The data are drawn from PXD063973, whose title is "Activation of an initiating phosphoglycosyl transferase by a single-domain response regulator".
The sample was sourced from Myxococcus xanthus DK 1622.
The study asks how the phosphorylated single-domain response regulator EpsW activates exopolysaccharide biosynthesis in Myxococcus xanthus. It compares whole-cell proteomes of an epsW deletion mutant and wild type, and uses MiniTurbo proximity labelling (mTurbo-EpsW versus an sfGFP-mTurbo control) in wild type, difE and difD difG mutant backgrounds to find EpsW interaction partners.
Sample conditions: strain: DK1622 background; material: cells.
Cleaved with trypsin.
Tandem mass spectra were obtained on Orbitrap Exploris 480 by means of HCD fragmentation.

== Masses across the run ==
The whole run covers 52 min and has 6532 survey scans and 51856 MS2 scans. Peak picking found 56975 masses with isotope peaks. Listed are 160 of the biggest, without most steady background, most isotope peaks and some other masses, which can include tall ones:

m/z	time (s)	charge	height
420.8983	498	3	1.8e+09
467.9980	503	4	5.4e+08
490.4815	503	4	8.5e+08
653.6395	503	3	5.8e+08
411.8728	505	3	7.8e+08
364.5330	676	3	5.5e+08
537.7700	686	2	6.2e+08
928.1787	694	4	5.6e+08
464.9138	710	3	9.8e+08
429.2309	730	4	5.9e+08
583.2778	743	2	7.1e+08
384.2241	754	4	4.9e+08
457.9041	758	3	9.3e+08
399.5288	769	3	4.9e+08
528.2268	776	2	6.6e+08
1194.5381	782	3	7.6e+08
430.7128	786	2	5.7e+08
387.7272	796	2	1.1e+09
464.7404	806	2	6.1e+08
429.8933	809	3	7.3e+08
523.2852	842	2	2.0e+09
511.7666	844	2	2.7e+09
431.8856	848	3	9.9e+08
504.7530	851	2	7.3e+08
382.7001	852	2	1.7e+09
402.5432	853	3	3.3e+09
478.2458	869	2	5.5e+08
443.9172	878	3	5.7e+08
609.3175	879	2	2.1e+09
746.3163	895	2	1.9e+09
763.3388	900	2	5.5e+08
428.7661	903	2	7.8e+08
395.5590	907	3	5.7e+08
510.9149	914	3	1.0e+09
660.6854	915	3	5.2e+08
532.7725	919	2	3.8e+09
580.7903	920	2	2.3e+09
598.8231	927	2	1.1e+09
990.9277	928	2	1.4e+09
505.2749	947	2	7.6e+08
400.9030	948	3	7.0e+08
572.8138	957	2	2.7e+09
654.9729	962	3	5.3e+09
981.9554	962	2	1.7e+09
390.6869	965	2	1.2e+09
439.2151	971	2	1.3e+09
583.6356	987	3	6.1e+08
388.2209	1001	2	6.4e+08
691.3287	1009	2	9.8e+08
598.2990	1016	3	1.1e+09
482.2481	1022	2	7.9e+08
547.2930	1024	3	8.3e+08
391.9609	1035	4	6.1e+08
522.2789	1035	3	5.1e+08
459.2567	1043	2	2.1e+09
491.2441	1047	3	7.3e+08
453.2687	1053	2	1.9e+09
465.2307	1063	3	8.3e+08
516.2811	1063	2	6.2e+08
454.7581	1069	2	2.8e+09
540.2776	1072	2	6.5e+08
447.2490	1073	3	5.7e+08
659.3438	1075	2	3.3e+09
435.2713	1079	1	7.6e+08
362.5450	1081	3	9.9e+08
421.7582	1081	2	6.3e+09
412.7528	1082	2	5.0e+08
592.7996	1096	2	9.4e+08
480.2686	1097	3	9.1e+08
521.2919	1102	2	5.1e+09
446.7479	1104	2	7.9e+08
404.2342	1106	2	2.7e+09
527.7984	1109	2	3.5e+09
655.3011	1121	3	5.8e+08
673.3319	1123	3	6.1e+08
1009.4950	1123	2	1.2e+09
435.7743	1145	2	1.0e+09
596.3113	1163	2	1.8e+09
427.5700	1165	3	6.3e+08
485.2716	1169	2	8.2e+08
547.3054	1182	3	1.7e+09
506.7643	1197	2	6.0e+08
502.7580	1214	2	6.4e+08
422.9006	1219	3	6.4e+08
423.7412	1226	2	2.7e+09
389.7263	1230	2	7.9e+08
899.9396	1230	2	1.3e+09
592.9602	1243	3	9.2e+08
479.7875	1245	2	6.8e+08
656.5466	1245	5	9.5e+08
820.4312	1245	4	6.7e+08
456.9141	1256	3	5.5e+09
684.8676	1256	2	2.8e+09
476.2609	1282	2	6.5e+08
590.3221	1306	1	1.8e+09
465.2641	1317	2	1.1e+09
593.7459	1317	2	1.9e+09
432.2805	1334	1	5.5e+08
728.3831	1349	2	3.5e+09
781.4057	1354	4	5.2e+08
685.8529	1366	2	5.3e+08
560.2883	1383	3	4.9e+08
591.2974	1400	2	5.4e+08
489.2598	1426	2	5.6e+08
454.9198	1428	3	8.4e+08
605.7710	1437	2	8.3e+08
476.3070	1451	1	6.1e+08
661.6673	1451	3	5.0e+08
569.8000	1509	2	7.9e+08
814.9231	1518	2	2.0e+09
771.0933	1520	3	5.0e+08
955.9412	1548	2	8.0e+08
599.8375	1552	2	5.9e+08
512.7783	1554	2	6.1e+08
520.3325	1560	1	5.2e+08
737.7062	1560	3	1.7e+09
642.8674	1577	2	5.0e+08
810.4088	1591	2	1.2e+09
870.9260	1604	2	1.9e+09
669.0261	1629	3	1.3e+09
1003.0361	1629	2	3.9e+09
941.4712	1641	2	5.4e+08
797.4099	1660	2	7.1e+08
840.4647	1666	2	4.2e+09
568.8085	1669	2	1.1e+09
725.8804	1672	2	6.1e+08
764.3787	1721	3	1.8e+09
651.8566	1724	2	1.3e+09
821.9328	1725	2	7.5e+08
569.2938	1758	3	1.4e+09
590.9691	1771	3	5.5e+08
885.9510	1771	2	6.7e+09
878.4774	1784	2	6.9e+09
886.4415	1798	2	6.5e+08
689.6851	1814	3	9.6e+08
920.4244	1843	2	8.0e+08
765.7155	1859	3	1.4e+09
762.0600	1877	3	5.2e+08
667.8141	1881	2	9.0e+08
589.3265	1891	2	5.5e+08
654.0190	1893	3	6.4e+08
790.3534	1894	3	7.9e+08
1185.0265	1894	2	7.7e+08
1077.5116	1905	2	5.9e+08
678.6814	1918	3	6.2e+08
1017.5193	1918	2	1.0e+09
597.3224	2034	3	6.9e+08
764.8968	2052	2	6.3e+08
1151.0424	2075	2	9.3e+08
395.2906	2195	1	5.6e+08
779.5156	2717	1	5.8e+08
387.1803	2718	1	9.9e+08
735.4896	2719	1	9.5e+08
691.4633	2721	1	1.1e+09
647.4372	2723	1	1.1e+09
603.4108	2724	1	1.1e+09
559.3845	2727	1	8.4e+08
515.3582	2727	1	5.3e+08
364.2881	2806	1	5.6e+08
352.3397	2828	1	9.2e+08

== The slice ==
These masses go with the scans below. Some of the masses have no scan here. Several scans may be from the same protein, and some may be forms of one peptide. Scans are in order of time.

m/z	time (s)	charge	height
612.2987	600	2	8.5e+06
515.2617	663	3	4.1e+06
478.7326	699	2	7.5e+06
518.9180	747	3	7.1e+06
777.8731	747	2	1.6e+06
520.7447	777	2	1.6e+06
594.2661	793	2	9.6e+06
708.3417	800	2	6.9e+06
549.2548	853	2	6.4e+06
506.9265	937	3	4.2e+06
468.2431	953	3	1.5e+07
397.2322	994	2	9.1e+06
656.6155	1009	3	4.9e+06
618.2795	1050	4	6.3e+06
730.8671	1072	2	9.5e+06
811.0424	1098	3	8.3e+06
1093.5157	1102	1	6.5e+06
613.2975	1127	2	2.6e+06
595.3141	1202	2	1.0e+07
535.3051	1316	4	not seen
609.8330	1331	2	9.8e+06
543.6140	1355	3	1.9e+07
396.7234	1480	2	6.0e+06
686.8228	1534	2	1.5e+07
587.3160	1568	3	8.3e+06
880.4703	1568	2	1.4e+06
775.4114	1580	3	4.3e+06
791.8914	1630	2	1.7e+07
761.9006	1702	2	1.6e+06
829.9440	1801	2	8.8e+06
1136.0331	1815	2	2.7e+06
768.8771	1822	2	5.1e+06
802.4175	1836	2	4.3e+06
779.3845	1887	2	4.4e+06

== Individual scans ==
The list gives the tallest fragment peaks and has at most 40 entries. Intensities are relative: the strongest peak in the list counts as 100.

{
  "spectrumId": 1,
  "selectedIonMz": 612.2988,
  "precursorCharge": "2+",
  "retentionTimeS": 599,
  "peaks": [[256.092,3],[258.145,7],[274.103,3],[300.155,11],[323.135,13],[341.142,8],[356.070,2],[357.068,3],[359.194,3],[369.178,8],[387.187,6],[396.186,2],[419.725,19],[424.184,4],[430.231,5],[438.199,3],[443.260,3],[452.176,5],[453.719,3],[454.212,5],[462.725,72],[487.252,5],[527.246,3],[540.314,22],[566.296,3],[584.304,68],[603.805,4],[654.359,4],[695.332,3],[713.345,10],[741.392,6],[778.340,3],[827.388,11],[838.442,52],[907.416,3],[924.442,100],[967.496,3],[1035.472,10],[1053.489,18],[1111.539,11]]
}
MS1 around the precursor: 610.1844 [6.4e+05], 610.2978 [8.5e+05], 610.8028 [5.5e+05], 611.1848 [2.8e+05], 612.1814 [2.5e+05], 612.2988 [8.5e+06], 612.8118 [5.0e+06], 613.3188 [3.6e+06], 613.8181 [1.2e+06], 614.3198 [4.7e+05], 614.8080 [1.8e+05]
Peak annotations: y9 924.442, y9^2 462.725, y6 584.304, y10 1053.489, y8 827.388, b3 300.155, y7 713.345, y10-18 1035.472, y2-18 258.145, y4 430.231, y5 487.252, y9-17^2 454.212, y6-18 566.296, y7-18 695.332, y9-17 907.416, y10^2 527.246, y9-18^2 453.719, int PNEP 438.199
Peptide candidates:
* AVEPNEPGPGEK, almost certain
Probably mixed in: IGSEPSNPPAGAK (2+), giving b4 387.187, y5 443.260, y6 540.314, y7 654.359, y8 741.392, y9 838.442, y12 1111.539

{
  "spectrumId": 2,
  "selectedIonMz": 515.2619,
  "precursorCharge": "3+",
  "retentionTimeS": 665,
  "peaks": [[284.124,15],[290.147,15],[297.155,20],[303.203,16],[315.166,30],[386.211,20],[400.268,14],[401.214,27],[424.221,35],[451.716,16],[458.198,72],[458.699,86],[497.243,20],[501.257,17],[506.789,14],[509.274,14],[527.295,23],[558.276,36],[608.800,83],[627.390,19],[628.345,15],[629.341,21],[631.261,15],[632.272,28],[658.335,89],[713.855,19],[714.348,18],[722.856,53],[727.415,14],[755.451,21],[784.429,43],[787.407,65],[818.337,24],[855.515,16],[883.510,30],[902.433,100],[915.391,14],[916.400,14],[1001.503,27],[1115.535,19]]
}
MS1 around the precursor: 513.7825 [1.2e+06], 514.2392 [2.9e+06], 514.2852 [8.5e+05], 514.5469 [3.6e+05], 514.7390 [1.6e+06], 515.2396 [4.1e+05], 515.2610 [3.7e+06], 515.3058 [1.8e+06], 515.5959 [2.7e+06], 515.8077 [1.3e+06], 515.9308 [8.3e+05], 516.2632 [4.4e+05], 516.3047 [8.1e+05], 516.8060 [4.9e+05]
Peak annotations: y8 902.433, y12^2 658.335, y11^2 608.800, y7 787.407, y13^2 722.856, y10^2 558.276, int VTN 315.166, y9 1001.503, y5 629.341, int VTN-18 297.155, y13-18^2 713.855, y10 1115.535, y13-17^2 714.348, y9^2 501.257, y8^2 451.716, y3 400.268
Peptide candidates:
* VEVTNVDGTDNPRK, almost certain
Probably mixed in: RVVGDTVGVK (2+), giving y3 303.203, b5 527.295, b6 628.345, b7 727.415, b8 784.429

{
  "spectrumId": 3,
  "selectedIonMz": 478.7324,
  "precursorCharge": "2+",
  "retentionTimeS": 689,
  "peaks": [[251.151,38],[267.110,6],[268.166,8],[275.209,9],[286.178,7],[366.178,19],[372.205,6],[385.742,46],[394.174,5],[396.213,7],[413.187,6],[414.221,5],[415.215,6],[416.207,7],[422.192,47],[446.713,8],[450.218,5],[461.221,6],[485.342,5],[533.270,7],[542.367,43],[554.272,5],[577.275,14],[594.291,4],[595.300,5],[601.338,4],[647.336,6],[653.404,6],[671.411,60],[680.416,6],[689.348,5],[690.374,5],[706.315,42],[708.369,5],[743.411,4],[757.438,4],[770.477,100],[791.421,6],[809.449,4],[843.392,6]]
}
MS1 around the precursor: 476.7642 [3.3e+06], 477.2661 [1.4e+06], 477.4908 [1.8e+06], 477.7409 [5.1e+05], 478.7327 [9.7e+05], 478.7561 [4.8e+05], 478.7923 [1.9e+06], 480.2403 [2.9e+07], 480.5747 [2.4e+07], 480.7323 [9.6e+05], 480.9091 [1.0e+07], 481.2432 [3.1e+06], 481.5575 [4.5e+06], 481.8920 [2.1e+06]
Peak annotations: y6^2 422.192, y5 706.315, b2 251.151, y4 577.275, y6-18^2 413.187
Peptide candidates:
* LHETWDR, highly likely
Probably mixed in: SVVEGPLKK (2+), giving y2 275.209, b3 286.178, b4 415.215, y4 485.342, y5 542.367, y6 671.411, y7 770.477

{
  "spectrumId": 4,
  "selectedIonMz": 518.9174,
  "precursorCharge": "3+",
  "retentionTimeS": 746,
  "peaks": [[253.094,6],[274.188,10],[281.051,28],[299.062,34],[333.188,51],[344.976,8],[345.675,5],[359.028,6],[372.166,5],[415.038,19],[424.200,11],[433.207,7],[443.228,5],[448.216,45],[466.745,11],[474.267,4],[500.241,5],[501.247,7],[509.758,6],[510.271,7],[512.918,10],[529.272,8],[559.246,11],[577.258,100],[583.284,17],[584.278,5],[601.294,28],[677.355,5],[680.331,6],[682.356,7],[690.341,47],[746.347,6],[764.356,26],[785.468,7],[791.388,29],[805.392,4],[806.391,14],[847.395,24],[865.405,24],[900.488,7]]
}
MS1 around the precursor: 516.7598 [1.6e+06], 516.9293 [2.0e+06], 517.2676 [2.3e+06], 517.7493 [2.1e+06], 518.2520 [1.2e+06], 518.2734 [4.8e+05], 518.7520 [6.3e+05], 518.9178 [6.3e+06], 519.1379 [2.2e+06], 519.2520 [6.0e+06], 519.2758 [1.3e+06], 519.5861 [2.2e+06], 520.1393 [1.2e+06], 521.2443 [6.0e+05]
Peak annotations: y5 577.258, y3 333.188, y6 690.341, y4 448.216, y7 791.388, b6 601.294, b7 764.356, b8 865.405, b8-18 847.395, b6-18 583.284, y5-18 559.246, b8-18^2 424.200, p-18^3 512.918, b8^2 433.207, b7-18 746.347, y6^2 345.675, b4 443.228
Peptide candidates:
* KQADGTYTLEDGTR, almost certain

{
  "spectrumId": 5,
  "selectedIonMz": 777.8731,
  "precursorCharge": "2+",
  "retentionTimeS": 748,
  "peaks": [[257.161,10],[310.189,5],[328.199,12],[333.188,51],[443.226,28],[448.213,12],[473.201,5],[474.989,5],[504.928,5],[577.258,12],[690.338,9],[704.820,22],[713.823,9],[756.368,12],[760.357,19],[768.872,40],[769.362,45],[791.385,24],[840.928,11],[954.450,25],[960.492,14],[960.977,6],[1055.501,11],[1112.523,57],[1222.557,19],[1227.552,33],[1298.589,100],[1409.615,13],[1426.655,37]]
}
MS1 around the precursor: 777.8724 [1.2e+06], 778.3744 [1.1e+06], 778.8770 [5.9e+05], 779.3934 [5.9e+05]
The same neutral mass as scan 4, in a different charge state and at about the same time. Shared peaks include that scan's b4, y3, y4, y5, y6 and y7.
Peak annotations: y12 1298.589, y10 1112.523, y3 333.188, p-17^2 769.362, p-18^2 768.872, y13 1426.655, y11 1227.552, b4 443.226, y8 954.450, y7 791.385, y13-18^2 704.820, b11 1222.557, y13-17 1409.615, y4 448.213, y5 577.258, b3 328.199, y9 1055.501, b2 257.161, y13^2 713.823, y6 690.338, b3-18 310.189
Peptide candidates:
* KQADGTYTLEDGTR, almost certain

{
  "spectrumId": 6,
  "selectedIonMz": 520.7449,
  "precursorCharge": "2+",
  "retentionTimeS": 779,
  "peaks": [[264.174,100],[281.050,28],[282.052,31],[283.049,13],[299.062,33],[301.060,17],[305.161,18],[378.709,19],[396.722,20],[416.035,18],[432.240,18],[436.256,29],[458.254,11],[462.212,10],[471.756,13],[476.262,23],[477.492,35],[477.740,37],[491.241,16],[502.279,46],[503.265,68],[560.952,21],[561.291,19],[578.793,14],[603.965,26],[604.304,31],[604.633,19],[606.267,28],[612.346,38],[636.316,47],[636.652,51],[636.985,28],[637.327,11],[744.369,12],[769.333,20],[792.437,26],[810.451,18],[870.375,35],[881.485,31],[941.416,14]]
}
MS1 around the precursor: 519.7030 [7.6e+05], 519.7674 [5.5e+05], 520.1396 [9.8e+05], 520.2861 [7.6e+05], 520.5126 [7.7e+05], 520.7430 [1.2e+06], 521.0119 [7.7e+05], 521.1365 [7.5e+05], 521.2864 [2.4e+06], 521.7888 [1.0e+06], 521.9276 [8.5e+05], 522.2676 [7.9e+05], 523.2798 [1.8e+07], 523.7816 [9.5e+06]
Peak annotations: y7 870.375, y5 606.267, y6 769.333, y4 491.241, y8 941.416
Peptide candidates:
* VATYDAMNR, highly likely

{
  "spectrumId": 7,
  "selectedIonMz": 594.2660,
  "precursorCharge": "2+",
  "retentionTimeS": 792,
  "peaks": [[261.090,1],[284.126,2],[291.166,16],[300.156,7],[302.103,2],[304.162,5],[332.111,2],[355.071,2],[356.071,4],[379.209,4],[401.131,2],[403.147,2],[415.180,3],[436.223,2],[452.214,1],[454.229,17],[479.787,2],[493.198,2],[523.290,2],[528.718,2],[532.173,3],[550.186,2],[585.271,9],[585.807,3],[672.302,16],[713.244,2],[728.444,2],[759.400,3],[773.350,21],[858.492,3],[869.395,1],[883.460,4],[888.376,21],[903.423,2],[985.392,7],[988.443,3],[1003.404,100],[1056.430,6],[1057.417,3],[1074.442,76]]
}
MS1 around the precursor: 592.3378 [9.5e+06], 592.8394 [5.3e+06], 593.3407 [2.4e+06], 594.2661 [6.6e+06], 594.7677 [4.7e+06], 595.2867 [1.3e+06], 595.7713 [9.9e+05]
Peak annotations: y9 1003.404, y10 1074.442, y8 888.376, y7 773.350, y4 454.229, y6 672.302, y3 291.166, y5 585.271, y9-18 985.392, b3 300.156, y10-18 1056.430, b4 415.180, y10-17 1057.417, int DDT 332.111, int ADDT 403.147, y9-18^2 493.198, y4-18 436.223, y10-18^2 528.718
Peptide candidates:
* IADDTSMYSGK, almost certain

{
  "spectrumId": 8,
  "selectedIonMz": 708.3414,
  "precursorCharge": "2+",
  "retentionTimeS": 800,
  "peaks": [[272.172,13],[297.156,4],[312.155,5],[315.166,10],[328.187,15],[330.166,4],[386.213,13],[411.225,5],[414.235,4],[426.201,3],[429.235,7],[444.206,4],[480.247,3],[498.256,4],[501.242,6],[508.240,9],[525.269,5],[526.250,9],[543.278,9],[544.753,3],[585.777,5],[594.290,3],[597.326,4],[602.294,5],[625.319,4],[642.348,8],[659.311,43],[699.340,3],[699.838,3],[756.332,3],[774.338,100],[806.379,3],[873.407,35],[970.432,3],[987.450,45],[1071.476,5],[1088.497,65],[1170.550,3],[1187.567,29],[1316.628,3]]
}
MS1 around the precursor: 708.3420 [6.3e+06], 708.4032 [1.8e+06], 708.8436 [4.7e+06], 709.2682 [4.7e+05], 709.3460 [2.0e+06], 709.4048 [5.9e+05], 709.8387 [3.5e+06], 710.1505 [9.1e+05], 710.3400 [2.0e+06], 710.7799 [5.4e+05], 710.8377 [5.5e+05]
Relative to scan 2, the neutral mass is about 128.10 Da lighter. Shifted by that mass: scan 2's y3 to 272.172 (y2 here), y5 to 501.242 (y4 here), y7 to 659.311 (y6 here), y8 to 774.338 (y7 here), y9 to 873.407 (y8 here).
Peak annotations: y7 774.338, y10 1088.497, y9 987.450, y6 659.311, y8 873.407, y11 1187.567, b3 328.187, y2 272.172, y3 386.213, int VTN 315.166, b5 543.278, b5-17 526.250, b6 642.348, b4 429.235, y4 501.242, b4-18 411.225, y11-17^2 585.777, b5-18 525.269, y10-17 1071.476, y5 602.294, int EVT-18 312.155, int VTN-18 297.156, int VTNV 414.235, b6-17 625.319, int EVT 330.166, int EVTN 444.206, p-18^2 13C 699.838, y9-17 970.432, y11-17 1170.550, p-18^2 699.340, y10^2 544.753, y11^2 594.290, y7-18 756.332
Peptide candidates:
* VEVTNVDGTDNPR, almost certain

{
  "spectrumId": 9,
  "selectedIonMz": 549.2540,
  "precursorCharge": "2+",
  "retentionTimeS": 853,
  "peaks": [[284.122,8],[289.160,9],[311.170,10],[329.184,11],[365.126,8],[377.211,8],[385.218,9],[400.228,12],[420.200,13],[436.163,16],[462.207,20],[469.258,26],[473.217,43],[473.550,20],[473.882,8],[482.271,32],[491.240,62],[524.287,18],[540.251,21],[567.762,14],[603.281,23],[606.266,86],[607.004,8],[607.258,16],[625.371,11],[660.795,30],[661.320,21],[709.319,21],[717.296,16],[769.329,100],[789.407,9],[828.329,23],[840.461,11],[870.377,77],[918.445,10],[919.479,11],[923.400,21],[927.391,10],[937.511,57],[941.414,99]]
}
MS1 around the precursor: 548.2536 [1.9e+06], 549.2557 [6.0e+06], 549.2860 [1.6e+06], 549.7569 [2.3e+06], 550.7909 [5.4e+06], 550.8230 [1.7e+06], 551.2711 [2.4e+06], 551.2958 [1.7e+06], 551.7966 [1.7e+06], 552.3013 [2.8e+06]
Compared with scan 6, the neutral mass is about 57.02 Da heavier. Shared peaks include that scan's y4, y5, y6, y7 and y8.
Peak annotations: y6 769.329, y8 941.414, y5 606.266, y7 870.377, y4 491.240, p-18^2 540.251, b9 923.400, y8-18^2 462.207, y3 420.200, b4 329.184, b4-18 311.170, y2 289.160
Peptide candidates:
* GVATYDAMNR, almost certain

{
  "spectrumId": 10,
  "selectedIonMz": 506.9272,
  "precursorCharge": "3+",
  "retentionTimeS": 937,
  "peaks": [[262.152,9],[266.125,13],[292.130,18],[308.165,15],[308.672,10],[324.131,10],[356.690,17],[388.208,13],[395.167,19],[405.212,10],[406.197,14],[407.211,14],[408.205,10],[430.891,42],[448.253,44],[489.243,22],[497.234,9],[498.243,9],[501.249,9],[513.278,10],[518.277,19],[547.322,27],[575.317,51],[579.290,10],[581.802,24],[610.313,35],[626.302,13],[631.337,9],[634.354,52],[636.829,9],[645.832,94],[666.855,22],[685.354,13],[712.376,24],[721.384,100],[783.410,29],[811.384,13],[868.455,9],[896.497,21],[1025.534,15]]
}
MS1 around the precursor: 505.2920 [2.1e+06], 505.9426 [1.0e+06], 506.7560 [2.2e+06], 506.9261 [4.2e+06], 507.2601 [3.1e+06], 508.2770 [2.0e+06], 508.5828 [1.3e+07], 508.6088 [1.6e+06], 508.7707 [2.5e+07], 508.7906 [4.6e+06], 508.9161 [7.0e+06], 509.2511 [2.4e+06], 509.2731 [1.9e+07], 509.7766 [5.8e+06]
Peak annotations: y12^2 645.832, y5 575.317, y12^3 430.891, y11^2 610.313, y7 783.410, y6 712.376, y10^2 581.802, y8 896.497, int AGHE 395.167, y6^2 356.690, y9 1025.534, y11^3 407.211, int AGH 266.125, y9^2 513.278, y3 405.212, int GHE 324.131, y12-18^2 636.829, b10^2 501.249
Peptide candidates:
* DIAGHEIAHGLTER, almost certain

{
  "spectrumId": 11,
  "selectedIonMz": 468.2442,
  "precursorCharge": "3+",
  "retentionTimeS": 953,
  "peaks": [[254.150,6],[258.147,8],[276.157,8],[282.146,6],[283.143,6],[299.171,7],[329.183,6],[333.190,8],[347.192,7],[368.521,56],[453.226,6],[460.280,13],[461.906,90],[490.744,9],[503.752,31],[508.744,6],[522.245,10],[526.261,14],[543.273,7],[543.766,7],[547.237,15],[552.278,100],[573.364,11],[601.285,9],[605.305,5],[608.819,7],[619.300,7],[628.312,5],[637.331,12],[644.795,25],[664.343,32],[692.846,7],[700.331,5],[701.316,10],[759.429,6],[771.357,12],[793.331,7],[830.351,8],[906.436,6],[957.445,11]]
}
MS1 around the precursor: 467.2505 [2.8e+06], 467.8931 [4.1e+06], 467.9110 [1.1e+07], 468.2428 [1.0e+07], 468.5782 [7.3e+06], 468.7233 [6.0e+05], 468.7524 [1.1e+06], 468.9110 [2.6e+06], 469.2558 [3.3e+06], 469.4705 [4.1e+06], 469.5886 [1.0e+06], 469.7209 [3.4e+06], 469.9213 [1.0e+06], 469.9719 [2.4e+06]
Peak annotations: b5 547.237, y4 460.280, y5 573.364, b7 701.316, b8 830.351, b3-18 299.171, y3 347.192, y10^2 543.766, y3-18 329.183, y7 759.429
Peptide candidates:
* TKSDDPGELIEAK, highly likely

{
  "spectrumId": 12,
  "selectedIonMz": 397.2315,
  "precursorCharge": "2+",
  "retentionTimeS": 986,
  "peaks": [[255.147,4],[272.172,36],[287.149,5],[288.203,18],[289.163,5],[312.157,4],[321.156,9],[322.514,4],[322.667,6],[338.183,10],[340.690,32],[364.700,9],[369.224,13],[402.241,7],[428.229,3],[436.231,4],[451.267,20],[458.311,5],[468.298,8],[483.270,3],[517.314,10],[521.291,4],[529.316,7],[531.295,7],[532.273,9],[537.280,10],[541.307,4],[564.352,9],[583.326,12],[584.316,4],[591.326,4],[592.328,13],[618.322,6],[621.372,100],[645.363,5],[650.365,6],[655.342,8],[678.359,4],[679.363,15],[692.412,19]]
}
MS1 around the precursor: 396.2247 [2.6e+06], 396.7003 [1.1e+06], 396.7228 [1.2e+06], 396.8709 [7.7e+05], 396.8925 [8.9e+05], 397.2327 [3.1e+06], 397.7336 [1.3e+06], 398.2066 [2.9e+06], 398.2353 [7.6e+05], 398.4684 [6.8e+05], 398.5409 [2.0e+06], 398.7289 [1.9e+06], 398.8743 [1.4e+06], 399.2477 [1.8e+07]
Peak annotations: y5 621.372, y3 451.267, y6 692.412, y2 338.183, y2-17 321.156, y4 564.352
Peptide candidates:
* TAGLIYR, highly likely

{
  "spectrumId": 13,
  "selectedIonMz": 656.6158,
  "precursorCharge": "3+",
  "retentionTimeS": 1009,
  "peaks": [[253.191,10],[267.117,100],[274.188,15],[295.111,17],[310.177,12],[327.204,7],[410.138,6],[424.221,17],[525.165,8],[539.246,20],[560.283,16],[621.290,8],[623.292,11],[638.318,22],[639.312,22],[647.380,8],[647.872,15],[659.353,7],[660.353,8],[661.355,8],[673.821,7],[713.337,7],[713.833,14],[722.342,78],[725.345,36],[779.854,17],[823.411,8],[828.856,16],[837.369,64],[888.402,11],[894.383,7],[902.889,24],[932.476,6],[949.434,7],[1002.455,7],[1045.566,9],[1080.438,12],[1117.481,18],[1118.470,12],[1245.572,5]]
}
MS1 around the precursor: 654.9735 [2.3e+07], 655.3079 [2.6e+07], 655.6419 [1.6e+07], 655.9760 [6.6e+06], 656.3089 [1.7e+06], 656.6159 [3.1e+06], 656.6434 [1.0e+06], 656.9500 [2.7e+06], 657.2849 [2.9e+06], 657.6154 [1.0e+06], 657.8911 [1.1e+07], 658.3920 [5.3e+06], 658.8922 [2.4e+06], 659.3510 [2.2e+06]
Peak annotations: a2 267.117, y12^2 722.342, y14^2 837.369, y6 725.345, y15^2 902.889, y5 638.318, y4 539.246, y9 1117.481, b2 295.111, y3 424.221, y13^2 779.854, y14-17^2 828.856, y12-17^2 713.833, y2 310.177, b9 1080.438, y10^2 623.292, b4 525.165, y5-17 621.290, int PTK 327.204, y11^2 673.821, y15-17^2 894.383, y12-18^2 713.337, y8 1002.455, b3 410.138, y10 1245.572
Peptide candidates:
* YMDDPTKDNYSVDNYK, almost certain

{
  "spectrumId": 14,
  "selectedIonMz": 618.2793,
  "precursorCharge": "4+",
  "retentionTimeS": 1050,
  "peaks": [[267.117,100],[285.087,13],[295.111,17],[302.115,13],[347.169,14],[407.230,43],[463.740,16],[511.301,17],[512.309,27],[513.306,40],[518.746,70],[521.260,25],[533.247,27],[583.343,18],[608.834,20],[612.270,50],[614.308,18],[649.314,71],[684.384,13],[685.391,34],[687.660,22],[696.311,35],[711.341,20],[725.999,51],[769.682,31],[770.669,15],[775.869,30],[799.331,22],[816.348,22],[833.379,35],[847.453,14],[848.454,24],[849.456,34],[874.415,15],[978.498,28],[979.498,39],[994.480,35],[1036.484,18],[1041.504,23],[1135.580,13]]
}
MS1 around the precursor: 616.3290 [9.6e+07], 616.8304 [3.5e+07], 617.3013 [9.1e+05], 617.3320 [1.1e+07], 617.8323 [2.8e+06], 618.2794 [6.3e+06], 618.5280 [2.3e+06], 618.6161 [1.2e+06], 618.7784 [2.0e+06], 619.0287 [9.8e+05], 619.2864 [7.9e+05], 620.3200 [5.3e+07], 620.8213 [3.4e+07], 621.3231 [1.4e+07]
Against scan 13, this peptide measures about 502.26 Da heavier. The peaks in common include scan 13's b2. Moved by the same mass, divided by the ion's charge: that scan's y4 to 1041.504 (y8 here), y10^2 to 874.415 (y14^2 here).
Peak annotations: a2 267.117, y16^3 649.314, y18^3 725.999, y3 407.230, y19^3 769.682, y8^2 521.260, y8 1041.504, y17^3 687.660, y10^2 614.308, b2 295.111, y7^2 463.740, y14^2 874.415
Peptide candidates:
* YMDDPTKDNYSVDNYKNYPK, highly likely

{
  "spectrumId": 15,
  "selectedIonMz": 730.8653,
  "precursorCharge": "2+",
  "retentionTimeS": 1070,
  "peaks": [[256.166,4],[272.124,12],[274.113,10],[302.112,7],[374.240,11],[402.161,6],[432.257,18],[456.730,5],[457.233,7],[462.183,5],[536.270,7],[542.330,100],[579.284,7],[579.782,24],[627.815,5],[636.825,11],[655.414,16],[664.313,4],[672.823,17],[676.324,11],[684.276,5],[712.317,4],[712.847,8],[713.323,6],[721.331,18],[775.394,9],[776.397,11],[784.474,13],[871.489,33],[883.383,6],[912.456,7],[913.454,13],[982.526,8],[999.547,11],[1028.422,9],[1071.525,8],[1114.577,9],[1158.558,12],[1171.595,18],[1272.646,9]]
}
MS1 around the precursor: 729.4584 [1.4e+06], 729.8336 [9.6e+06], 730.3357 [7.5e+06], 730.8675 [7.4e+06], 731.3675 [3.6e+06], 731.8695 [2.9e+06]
Peak annotations: y6 542.330, y9 871.489, y12 1171.595, y7 655.414, b3-18 272.124, y4 374.240, y10 999.547, y13^2 636.825, y11 1114.577, y13 1272.646, y10-17 982.526, int TGDQ 402.161, y13-18^2 627.815, b5 462.183
Peptide candidates:
* STTGDQSEIPAGLGK, almost certain
Probably mixed in: DWSGTHVEDLGSR (2+), giving b2 302.112, y4 432.257, y6 676.324, b6 684.276, y7 775.394, y8 912.456

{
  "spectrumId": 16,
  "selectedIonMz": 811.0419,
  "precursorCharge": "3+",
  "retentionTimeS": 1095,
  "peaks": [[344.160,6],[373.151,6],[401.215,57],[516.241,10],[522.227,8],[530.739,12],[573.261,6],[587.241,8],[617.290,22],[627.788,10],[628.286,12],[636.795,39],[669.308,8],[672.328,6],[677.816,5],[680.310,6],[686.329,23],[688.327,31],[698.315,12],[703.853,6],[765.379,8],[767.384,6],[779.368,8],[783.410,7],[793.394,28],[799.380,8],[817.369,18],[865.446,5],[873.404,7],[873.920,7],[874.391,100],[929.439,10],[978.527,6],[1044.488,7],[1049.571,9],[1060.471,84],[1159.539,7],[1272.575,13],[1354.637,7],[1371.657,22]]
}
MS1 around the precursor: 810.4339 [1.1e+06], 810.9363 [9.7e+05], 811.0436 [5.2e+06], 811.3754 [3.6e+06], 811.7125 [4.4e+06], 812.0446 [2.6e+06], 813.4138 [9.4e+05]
Peak annotations: y8 874.391, y9 1060.471, y3 401.215, b12^2 636.795, y6 688.327, b13^2 686.329, y5 617.290, b13 1371.657, y7 817.369, b12 1272.575, y9^2 530.739, b12-17^2 628.286, b12-18^2 627.788, y4 516.241, y9-17^2 522.227, b14^2 779.368, y18^2 1044.488, y10 1159.539, b13-17 1354.637, b6 573.261, b4 344.160, int WGE 373.151, b13-17^2 677.816
Peptide candidates:
* ASGQTQIKDNNDVWGEATDPER, almost certain

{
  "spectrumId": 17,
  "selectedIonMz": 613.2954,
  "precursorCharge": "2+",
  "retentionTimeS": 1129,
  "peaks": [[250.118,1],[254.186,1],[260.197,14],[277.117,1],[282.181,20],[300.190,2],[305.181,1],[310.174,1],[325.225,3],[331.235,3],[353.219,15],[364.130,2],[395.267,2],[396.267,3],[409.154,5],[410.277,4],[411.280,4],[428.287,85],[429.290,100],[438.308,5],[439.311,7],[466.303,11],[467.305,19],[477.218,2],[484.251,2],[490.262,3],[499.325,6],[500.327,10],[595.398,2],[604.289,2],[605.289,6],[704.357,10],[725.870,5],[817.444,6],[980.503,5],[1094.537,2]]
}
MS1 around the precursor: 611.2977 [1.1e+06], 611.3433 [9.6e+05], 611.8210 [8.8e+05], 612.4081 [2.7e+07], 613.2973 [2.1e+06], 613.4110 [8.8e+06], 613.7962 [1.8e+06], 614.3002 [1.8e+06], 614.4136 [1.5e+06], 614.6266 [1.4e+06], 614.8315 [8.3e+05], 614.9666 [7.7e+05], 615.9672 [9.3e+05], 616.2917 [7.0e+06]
Peak annotations: y7 704.357, y8 817.444, y6 605.289, y9 980.503, b3 409.154, y5 490.262, p-18^2 604.289, y3 305.181
Peptide candidates:
* MNYLVDANTGK, highly likely

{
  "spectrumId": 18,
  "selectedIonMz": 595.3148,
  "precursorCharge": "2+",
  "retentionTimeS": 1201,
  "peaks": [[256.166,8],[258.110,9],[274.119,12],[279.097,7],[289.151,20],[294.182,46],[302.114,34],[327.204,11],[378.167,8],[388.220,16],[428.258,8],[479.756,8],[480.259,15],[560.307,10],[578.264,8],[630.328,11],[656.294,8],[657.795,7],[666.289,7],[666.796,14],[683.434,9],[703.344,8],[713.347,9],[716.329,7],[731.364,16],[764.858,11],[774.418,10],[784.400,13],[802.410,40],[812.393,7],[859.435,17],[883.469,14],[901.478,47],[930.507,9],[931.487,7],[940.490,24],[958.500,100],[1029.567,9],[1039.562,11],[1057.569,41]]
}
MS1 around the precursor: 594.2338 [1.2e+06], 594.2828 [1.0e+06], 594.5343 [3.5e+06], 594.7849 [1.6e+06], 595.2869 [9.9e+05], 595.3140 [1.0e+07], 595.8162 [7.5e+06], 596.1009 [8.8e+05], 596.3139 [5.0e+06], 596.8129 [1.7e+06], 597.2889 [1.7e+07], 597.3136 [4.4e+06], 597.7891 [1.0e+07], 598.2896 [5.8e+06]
Peak annotations: b9 958.500, b8 901.478, b10 1057.569, b7 802.410, b9-18 940.490, y3 289.151, y4 388.220, b8-18 883.469, b7-18 784.400, int SW 274.119, b10-18 1039.562, b5 630.328, int AVGV 327.204, y6 560.307, a7 774.418, a10 1029.567, a9 930.507, int VGV 256.166, b9^2 479.756
Peptide candidates:
* VKESWTAVGVN, almost certain

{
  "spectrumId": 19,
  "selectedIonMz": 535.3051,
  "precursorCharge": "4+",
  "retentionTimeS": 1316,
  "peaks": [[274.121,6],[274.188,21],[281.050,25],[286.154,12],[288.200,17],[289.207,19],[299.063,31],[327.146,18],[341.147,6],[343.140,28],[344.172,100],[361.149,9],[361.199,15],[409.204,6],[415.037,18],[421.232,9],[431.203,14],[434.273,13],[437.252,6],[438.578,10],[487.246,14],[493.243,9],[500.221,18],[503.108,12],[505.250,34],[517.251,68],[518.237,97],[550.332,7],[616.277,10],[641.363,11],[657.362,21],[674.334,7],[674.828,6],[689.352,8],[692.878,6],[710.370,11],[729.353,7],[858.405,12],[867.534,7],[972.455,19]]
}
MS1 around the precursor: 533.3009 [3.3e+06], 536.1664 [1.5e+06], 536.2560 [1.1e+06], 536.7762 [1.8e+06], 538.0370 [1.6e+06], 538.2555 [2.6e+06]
Peak annotations: y13^2 657.362, b7 641.363, y13^3 438.578, y14^2 692.878
Peptide candidates:
* TAAKPATIAPNVIKDGFGPAAK, about even

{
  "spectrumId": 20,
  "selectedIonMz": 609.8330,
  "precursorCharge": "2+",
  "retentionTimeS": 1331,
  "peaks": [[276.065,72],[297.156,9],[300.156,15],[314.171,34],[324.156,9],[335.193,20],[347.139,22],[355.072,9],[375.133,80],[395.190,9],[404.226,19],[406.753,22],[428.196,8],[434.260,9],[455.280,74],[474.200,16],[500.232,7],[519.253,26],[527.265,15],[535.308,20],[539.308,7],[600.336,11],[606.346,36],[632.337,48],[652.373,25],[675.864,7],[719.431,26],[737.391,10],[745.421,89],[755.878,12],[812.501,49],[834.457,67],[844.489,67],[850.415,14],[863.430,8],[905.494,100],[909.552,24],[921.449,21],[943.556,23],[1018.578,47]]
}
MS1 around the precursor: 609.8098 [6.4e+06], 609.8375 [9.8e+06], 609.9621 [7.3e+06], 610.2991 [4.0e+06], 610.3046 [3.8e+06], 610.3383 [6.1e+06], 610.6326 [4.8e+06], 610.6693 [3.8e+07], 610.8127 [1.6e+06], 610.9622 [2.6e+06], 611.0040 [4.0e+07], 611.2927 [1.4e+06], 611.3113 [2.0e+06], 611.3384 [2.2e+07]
Peak annotations: y9 905.494, y8 834.457, y10 1018.578, y6 606.346, b3 314.171, y7 719.431, y5 535.308, y3 335.193, int IAD 300.156, y4 434.260, b5 500.232
Peptide candidates:
* AEIADLATVTSK, almost certain
Probably mixed in: C(+57.02)DVVLIDTAGR (2+), giving b2 276.065, b3 375.133, y4 404.226, b4 474.200, y5 519.253, y6 632.337, y7 745.421, y8 844.489, y9 943.556

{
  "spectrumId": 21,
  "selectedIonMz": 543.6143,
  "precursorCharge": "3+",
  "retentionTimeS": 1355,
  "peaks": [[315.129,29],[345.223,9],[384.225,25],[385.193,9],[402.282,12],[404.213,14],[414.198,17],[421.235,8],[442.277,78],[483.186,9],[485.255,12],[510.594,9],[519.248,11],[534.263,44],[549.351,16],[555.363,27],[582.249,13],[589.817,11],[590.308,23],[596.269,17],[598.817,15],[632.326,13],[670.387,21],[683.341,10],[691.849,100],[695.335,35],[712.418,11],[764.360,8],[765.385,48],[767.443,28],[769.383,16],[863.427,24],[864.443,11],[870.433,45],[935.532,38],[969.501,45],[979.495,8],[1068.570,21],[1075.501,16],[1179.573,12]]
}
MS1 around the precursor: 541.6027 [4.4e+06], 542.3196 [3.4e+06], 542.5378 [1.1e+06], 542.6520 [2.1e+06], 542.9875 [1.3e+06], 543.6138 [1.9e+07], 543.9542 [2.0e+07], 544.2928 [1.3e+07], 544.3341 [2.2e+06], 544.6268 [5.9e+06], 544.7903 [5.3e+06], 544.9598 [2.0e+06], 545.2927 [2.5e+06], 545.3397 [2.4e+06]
Peak annotations: y13^2 691.849, y14^2 765.385, y9 969.501, y8 870.433, int GEQ 315.129, y11-17^2 590.308, y10 1068.570, int GEQV 414.198, y7 769.383, y11^2 598.817, y4 404.213, y6 632.326, y9^2 485.255, y11-18^2 589.817, y13-17^2 683.341, y7^2 385.193, y14^3 510.594, b9-18 979.495
Peptide candidates:
* VFGEQVVTHLDAEGK, almost certain

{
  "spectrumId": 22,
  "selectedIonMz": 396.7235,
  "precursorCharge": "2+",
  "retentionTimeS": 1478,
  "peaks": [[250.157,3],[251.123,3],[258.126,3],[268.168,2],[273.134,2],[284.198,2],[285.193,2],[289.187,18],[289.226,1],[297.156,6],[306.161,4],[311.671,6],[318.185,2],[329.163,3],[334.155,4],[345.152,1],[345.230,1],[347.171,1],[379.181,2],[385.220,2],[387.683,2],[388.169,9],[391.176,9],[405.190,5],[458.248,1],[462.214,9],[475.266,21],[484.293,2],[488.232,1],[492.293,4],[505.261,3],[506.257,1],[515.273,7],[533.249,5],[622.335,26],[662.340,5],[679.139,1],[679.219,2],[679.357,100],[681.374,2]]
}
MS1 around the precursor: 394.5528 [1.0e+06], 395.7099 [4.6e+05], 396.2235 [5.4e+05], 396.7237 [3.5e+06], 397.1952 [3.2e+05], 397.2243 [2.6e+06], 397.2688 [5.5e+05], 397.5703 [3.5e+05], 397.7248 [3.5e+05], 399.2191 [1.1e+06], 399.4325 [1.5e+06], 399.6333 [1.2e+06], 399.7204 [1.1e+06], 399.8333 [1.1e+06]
Peak annotations: y6 679.357, y5 622.335, y4 475.266, y3 289.187, int GFWA 462.214, int GFW 391.176, y5^2 311.671, int FWA 405.190, int FW 334.155, int FW-28 306.161, int WA 258.126, int WAA 329.163, b3 318.185
Peptide candidates:
* LGFWAAK, more likely than not

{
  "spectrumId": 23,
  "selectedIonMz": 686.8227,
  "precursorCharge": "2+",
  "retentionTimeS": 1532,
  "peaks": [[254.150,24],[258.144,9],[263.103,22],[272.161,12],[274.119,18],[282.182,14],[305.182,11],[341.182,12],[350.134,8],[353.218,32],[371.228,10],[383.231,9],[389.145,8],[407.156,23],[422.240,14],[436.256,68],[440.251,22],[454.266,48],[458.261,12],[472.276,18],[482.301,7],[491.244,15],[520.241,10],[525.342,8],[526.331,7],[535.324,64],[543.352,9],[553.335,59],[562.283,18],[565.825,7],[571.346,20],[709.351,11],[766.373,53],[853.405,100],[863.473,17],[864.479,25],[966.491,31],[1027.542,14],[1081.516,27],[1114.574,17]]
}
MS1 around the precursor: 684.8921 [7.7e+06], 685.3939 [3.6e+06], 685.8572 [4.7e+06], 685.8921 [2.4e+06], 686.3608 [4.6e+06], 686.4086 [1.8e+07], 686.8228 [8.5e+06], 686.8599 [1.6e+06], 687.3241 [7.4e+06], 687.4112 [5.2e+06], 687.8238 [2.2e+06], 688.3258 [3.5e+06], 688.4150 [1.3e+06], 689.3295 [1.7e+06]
Peak annotations: y9 853.405, y8 766.373, y10 966.491, y11 1081.516, b4 407.156, y6 562.283, b3-18 274.119, y5 491.244, y7 709.351, y3 305.182, b5 520.241, int LSG 258.144, int SFD 350.134, b4-18 389.145
Peptide candidates:
* GSFDLSGFAGESAK, almost certain

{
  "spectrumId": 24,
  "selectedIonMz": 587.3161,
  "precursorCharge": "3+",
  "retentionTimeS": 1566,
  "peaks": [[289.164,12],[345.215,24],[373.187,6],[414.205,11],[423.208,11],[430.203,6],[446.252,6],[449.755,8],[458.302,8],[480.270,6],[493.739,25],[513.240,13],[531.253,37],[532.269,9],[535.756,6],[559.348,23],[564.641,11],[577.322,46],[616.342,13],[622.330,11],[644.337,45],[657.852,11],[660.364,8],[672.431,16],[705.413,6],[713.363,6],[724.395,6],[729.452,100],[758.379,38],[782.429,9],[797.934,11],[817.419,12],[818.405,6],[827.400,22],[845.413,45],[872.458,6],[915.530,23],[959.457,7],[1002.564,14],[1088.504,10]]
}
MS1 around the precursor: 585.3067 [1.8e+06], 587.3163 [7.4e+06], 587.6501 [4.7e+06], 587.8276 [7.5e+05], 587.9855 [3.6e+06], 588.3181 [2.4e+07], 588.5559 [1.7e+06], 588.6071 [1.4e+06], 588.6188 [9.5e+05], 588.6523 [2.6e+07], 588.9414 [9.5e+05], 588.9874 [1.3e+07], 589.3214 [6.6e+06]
Peak annotations: y7 729.452, b6 644.337, b8 845.413, b7 758.379, b5 531.253, y3 345.215, y8 915.530, y5 559.348, b8-18 827.400, y6 672.431, y9 1002.564, b5-18 513.240, a6 616.342, a8 817.419, b8^2 423.208, b8-18^2 414.205, b10 1088.504, y8-17^2 449.755, y4 458.302, b3 373.187, b4 430.203, b10-18^2 535.756
Peptide candidates:
* RDTGTLNSWGLTITPK, almost certain

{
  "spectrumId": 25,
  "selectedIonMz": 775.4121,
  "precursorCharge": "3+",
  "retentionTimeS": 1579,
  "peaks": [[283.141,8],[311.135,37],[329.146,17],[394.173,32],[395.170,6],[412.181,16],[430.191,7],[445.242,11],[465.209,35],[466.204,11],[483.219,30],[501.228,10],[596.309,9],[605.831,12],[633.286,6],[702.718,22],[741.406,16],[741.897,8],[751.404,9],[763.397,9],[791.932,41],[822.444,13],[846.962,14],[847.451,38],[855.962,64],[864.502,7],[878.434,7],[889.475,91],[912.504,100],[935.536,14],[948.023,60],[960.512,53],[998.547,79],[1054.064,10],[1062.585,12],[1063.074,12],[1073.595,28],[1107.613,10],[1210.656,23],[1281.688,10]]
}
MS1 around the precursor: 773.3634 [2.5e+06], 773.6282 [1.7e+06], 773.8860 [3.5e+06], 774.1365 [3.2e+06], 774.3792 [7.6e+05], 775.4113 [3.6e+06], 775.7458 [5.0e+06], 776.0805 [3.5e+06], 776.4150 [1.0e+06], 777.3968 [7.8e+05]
Peak annotations: y17^2 912.504, y8 889.475, y19^2 998.547, y16^2 855.962, y18^2 948.023, y9 960.512, y15^2 791.932, y16-17^2 847.451, b3-18 311.135, b5-18 483.219, y10 1073.595, y11 1210.656, b3 329.146, b4-18 412.181, y14^2 741.406, y16-18^2 846.962, y11^2 605.831, y8^2 445.242, y20-17^2 1054.064, b5 501.228, y12 1281.688, b6-18 596.309, b4 430.191
Peptide candidates:
* EAQTAIQTSLAHLAPSTQTSIR, almost certain

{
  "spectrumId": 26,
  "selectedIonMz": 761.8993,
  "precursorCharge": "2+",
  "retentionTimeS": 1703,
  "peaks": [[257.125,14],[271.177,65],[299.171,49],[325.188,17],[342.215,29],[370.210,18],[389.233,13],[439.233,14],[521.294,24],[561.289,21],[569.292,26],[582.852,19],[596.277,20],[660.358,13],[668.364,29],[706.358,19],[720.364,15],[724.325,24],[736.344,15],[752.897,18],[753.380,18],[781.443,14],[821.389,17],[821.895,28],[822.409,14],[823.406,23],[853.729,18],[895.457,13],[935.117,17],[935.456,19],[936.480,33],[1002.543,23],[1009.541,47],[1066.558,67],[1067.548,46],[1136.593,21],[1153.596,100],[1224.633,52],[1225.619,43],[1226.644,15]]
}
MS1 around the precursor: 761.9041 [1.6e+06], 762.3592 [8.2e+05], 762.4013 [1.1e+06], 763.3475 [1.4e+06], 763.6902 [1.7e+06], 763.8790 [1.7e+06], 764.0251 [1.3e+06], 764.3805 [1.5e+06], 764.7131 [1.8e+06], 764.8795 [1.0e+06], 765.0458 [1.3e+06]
Peak annotations: y11 1153.596, y10 1066.558, a4 271.177, y12 1224.633, b4 299.171, y9 1009.541, a5 342.215, y6 668.364, y5 521.294, b5 370.210, p-18^2 752.897, p-17^2 753.380, b6-18 439.233, y7 781.443, y13-18^2 660.358, y8-17 895.457
Peptide candidates:
* AGGLASGPMLFTATTK, highly likely

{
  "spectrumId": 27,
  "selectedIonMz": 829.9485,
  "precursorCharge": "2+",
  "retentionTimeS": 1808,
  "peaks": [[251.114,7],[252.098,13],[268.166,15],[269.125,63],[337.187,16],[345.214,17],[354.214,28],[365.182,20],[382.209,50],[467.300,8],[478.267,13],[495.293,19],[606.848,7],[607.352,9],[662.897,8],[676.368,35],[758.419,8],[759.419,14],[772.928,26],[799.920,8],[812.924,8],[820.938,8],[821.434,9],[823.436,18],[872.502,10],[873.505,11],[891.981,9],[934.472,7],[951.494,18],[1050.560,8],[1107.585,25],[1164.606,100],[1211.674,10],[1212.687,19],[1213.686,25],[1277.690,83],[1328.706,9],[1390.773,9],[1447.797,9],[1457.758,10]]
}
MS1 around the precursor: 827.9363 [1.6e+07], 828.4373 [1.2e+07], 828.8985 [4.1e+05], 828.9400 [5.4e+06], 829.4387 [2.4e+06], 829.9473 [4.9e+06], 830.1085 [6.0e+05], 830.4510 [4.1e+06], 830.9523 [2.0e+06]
Peak annotations: y11 1164.606, y12 1277.690, b3 269.125, b4 382.209, y6 676.368, a4 354.214, y15^2 772.928, y10 1107.585, b4-17 365.182, b5 495.293, y7 823.436, y8 951.494, y3 345.214, int PGI 268.166, b5-17 478.267, b3-17 252.098, y13 1390.773, y14 1447.797, p-17^2 821.434, p-18^2 820.938, y9 1050.560, a5 467.300, b3-18 251.114, y8-17 934.472
Peptide candidates:
* NPGIIGGVQFPAYTPK, almost certain

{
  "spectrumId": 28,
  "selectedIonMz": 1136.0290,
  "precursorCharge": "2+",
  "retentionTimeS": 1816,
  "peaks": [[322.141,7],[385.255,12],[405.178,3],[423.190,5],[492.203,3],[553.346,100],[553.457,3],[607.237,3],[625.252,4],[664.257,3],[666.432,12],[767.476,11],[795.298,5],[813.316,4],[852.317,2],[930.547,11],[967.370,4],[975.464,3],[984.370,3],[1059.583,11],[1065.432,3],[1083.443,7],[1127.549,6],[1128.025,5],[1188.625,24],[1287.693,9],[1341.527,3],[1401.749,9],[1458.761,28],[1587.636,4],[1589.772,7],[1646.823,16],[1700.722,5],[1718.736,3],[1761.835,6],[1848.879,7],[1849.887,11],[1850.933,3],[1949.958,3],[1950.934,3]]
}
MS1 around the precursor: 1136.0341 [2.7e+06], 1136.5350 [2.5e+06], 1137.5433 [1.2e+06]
Peak annotations: y5 553.346, y13 1458.761, y10 1188.625, y15 1646.823, y6 666.432, y3 385.255, y7 767.476, y17 13C 1849.887, y8 930.547, y9 1059.583, y11 1287.693, y12 1401.749, y17 1848.879, b11 1083.443, b3 322.141, y14 1589.772, y16 1761.835, b16-18 1700.722, b4 423.190, b8-18 795.298, b6 625.252, b8 813.316, b15-18 1587.636, b11-18 1065.432, b6-18 607.237, y18 1949.958, b7-18 664.257, b13 1341.527, y18^2 975.464, b4-18 405.178, b5-18 492.203, b16 1718.736, b10 984.370, b9-18 852.317
Peptide candidates:
* TGYTSDGMGNVEEYTIPAPLR, almost certain

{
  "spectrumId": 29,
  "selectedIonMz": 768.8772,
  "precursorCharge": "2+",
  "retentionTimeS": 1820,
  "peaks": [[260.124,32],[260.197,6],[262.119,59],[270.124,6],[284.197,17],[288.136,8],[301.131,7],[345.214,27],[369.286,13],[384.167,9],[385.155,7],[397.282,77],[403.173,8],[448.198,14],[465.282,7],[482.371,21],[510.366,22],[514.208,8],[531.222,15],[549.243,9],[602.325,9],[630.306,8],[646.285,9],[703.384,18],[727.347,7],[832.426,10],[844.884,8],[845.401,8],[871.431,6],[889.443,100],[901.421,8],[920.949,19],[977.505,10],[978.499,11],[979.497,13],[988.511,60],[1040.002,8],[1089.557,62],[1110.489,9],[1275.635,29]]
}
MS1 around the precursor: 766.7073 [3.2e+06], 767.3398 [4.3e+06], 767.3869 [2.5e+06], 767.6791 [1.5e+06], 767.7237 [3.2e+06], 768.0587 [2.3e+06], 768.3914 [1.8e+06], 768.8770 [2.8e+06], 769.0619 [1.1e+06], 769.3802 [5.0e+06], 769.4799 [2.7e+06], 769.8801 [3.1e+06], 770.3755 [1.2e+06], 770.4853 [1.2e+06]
Peak annotations: y8 889.443, y10 1089.557, y9 988.511, b2 262.119, y11 1275.635, y3 345.214, y6 703.384, b3 448.198, y7 832.426, b4 549.243, y5 602.325, int WT 288.136, b5-18 630.306, int NW 301.131, y8-18 871.431, int WT-18 270.124
Peptide candidates:
* FNWTVGETAWTPK, almost certain

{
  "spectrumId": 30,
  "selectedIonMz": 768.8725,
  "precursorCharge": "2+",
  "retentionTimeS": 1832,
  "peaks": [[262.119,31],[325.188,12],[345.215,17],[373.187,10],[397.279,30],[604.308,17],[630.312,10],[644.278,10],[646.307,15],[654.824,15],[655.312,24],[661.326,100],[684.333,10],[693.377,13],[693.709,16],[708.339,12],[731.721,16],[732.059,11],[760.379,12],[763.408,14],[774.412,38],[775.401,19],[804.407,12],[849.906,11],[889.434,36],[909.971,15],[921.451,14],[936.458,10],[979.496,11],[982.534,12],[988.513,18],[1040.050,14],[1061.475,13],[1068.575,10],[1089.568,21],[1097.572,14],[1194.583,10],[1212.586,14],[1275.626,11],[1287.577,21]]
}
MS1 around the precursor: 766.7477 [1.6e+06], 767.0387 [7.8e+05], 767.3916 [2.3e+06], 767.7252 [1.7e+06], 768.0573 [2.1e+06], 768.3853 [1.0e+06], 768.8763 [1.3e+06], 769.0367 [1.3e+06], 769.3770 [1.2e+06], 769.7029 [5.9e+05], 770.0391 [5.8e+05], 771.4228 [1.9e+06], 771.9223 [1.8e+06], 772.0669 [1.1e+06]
The same precursor as scan 29 and at about the same time. Shared peaks include that scan's b2, y3, y8, y9, y10 and y11.
Peak annotations: y8 889.434, b2 262.119, y10 1089.568, y9 988.513, y3 345.215, p-17^2 760.379, y11 1275.626, b5-18 630.312
Peptide candidates:
* FNWTVGETAWTPK, highly likely

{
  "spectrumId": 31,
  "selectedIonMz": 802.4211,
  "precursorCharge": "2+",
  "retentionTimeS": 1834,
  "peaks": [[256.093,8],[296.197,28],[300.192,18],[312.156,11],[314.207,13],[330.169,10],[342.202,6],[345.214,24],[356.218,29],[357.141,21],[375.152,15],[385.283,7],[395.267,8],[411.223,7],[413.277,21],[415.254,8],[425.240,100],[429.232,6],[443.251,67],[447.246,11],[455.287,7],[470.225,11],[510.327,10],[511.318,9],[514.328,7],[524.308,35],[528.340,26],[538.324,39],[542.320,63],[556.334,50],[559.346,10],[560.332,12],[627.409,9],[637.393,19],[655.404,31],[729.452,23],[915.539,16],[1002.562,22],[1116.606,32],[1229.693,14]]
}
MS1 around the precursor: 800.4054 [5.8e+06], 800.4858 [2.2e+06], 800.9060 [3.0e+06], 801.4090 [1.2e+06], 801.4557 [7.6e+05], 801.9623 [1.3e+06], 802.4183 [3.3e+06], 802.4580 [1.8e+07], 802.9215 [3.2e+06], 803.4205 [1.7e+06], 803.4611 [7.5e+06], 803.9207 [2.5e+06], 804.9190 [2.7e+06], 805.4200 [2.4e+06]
Relative to scan 24, the neutral mass is about 156.10 Da lighter. Recurring here: scan 24's y3, y5, y7, y8 and y9. Shifted by that mass: that scan's b5 to 375.152 (b4 here).
Peak annotations: y5-17 542.320, y10 1116.606, y6-17 655.404, y3 345.214, y7 729.452, y9 1002.562, b4-18 357.141, y8 915.539, b4 375.152, y11 1229.693, b5-18 470.225, y5 559.346, b3-18 256.093
Peptide candidates:
* DTGTLNSWGLTITPK, almost certain

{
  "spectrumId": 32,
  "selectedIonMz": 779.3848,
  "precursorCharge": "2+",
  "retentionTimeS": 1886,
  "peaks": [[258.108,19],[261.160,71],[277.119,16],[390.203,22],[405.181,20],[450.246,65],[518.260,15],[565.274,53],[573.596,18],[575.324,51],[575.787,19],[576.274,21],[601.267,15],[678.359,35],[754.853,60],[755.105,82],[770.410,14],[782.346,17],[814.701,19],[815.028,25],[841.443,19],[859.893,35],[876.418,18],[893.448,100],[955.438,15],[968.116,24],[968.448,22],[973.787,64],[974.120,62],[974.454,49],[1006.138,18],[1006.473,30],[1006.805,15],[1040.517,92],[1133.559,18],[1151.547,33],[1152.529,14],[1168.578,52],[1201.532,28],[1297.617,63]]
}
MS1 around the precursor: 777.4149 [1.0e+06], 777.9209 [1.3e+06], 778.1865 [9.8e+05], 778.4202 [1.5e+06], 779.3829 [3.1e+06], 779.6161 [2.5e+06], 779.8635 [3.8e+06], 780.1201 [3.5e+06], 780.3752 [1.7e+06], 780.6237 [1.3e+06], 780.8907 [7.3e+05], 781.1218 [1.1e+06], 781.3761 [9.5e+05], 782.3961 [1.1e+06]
Peak annotations: y8 893.448, y9 1040.517, b2 261.160, y4 450.246, y11 1297.617, y5 565.274, y10 1168.578, y6 678.359, y10-17 1151.547, b3 390.203, y10-17^2 576.274, int EQ 258.108, y10-18^2 575.787, y8-17 876.418, int FE 277.119, b4 518.260
Peptide candidates:
* LFEQFNTIDGFAR, almost certain

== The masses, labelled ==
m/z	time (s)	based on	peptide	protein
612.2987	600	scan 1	AVEPNEPGPGEK	Peptidase, M4 (Thermolysin) family (Q1D8Q2)
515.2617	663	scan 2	VEVTNVDGTDNPRK	Peptidase, M4 (Thermolysin) family (Q1D8Q2)
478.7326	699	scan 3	LHETWDR	Amidohydrolase-related domain-containing protein (Q1D0W2)
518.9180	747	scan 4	KQADGTYTLEDGTR	Peptidase, M4 (Thermolysin) family (Q1D8Q2)
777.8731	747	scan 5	KQADGTYTLEDGTR	Peptidase, M4 (Thermolysin) family (Q1D8Q2)
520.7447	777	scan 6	VATYDAMNR	Peptidase, M4 (Thermolysin) family (Q1D8Q2)
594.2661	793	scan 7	IADDTSMYSGK	Peptidase, M4 (Thermolysin) family (Q1D8Q2)
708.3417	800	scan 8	VEVTNVDGTDNPR	Peptidase, M4 (Thermolysin) family (Q1D8Q2)
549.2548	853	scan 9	GVATYDAMNR	Peptidase, M4 (Thermolysin) family (Q1D8Q2)
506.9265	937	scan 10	DIAGHEIAHGLTER	Peptidase, M4 (Thermolysin) family (Q1D8Q2)
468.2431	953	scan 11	TKSDDPGELIEAK	Amidohydrolase-related domain-containing protein (Q1D0W2)
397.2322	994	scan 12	TAGLIYR	Peptidase, M4 (Thermolysin) family (Q1D8Q2)
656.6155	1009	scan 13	YMDDPTKDNYSVDNYK	Peptidase, M4 (Thermolysin) family (Q1D8Q2)
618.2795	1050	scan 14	YMDDPTKDNYSVDNYKNYPK	Peptidase, M4 (Thermolysin) family (Q1D8Q2)
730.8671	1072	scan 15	STTGDQSEIPAGLGK	Peptidase, M4 (Thermolysin) family (Q1D8Q2)
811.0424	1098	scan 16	ASGQTQIKDNNDVWGEATDPER	Peptidase, M4 (Thermolysin) family (Q1D8Q2)
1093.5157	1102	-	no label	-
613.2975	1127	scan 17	MNYLVDANTGK	Peptidase, M4 (Thermolysin) family (Q1D8Q2)
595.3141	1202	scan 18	VKESWTAVGVN	Peptidase, M4 (Thermolysin) family (Q1D8Q2)
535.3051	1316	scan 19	TAAKPATIAPNVIKDGFGPAAK (uncertain)	Peptidase, M4 (Thermolysin) family (Q1D8Q2), if the peptide is right
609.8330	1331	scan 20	AEIADLATVTSK	Peptidase, M4 (Thermolysin) family (Q1D8Q2)
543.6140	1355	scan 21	VFGEQVVTHLDAEGK	Peptidase, M4 (Thermolysin) family (Q1D8Q2)
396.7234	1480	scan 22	LGFWAAK (uncertain)	Amidohydrolase-related domain-containing protein (Q1D0W2), if the peptide is right
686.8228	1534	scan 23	GSFDLSGFAGESAK	Peptidase, M4 (Thermolysin) family (Q1D8Q2)
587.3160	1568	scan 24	RDTGTLNSWGLTITPK	Peptidase, M4 (Thermolysin) family (Q1D8Q2)
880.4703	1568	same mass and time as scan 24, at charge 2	RDTGTLNSWGLTITPK	Peptidase, M4 (Thermolysin) family (Q1D8Q2)
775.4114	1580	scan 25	EAQTAIQTSLAHLAPSTQTSIR	Peptidase, M4 (Thermolysin) family (Q1D8Q2)
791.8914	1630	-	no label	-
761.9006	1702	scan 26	AGGLASGPMLFTATTK	Amidohydrolase-related domain-containing protein (Q1D0W2)
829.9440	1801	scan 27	NPGIIGGVQFPAYTPK	Peptidase, M4 (Thermolysin) family (Q1D8Q2)
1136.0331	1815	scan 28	TGYTSDGMGNVEEYTIPAPLR	Amidohydrolase-related domain-containing protein (Q1D0W2)
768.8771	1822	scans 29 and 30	FNWTVGETAWTPK	Peptidase, M4 (Thermolysin) family (Q1D8Q2)
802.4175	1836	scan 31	DTGTLNSWGLTITPK	Peptidase, M4 (Thermolysin) family (Q1D8Q2)
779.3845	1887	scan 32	LFEQFNTIDGFAR	Peptidase, M4 (Thermolysin) family (Q1D8Q2)

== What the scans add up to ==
- Scans 1, 2, 4, 5, 6, 7, 8, 9, 10, 12, 13, 14, 15, 16, 17, 18, 20, 21, 23, 24, 25, 27, 29, 30, 31 and 32: 24 peptides of Peptidase, M4 (Thermolysin) family (MXAN_2754, Q1D8Q2). These scans cover residues 73-110, 133-147, 150-164, 210-247, 285-296, 349-362, 375-413, 420-433, 436-445, 448-469, 540-560, 591-603, 613-632 and 715-725 of its 725 residues. Scan 19 may belong here too.
- Scans 3, 11, 26 and 28: 4 peptides of Amidohydrolase-related domain-containing protein (MXAN_5572, Q1D0W2). These scans cover residues 166-186, 243-255, 261-267 and 652-667 of its 669 residues. Scan 22 may belong here too.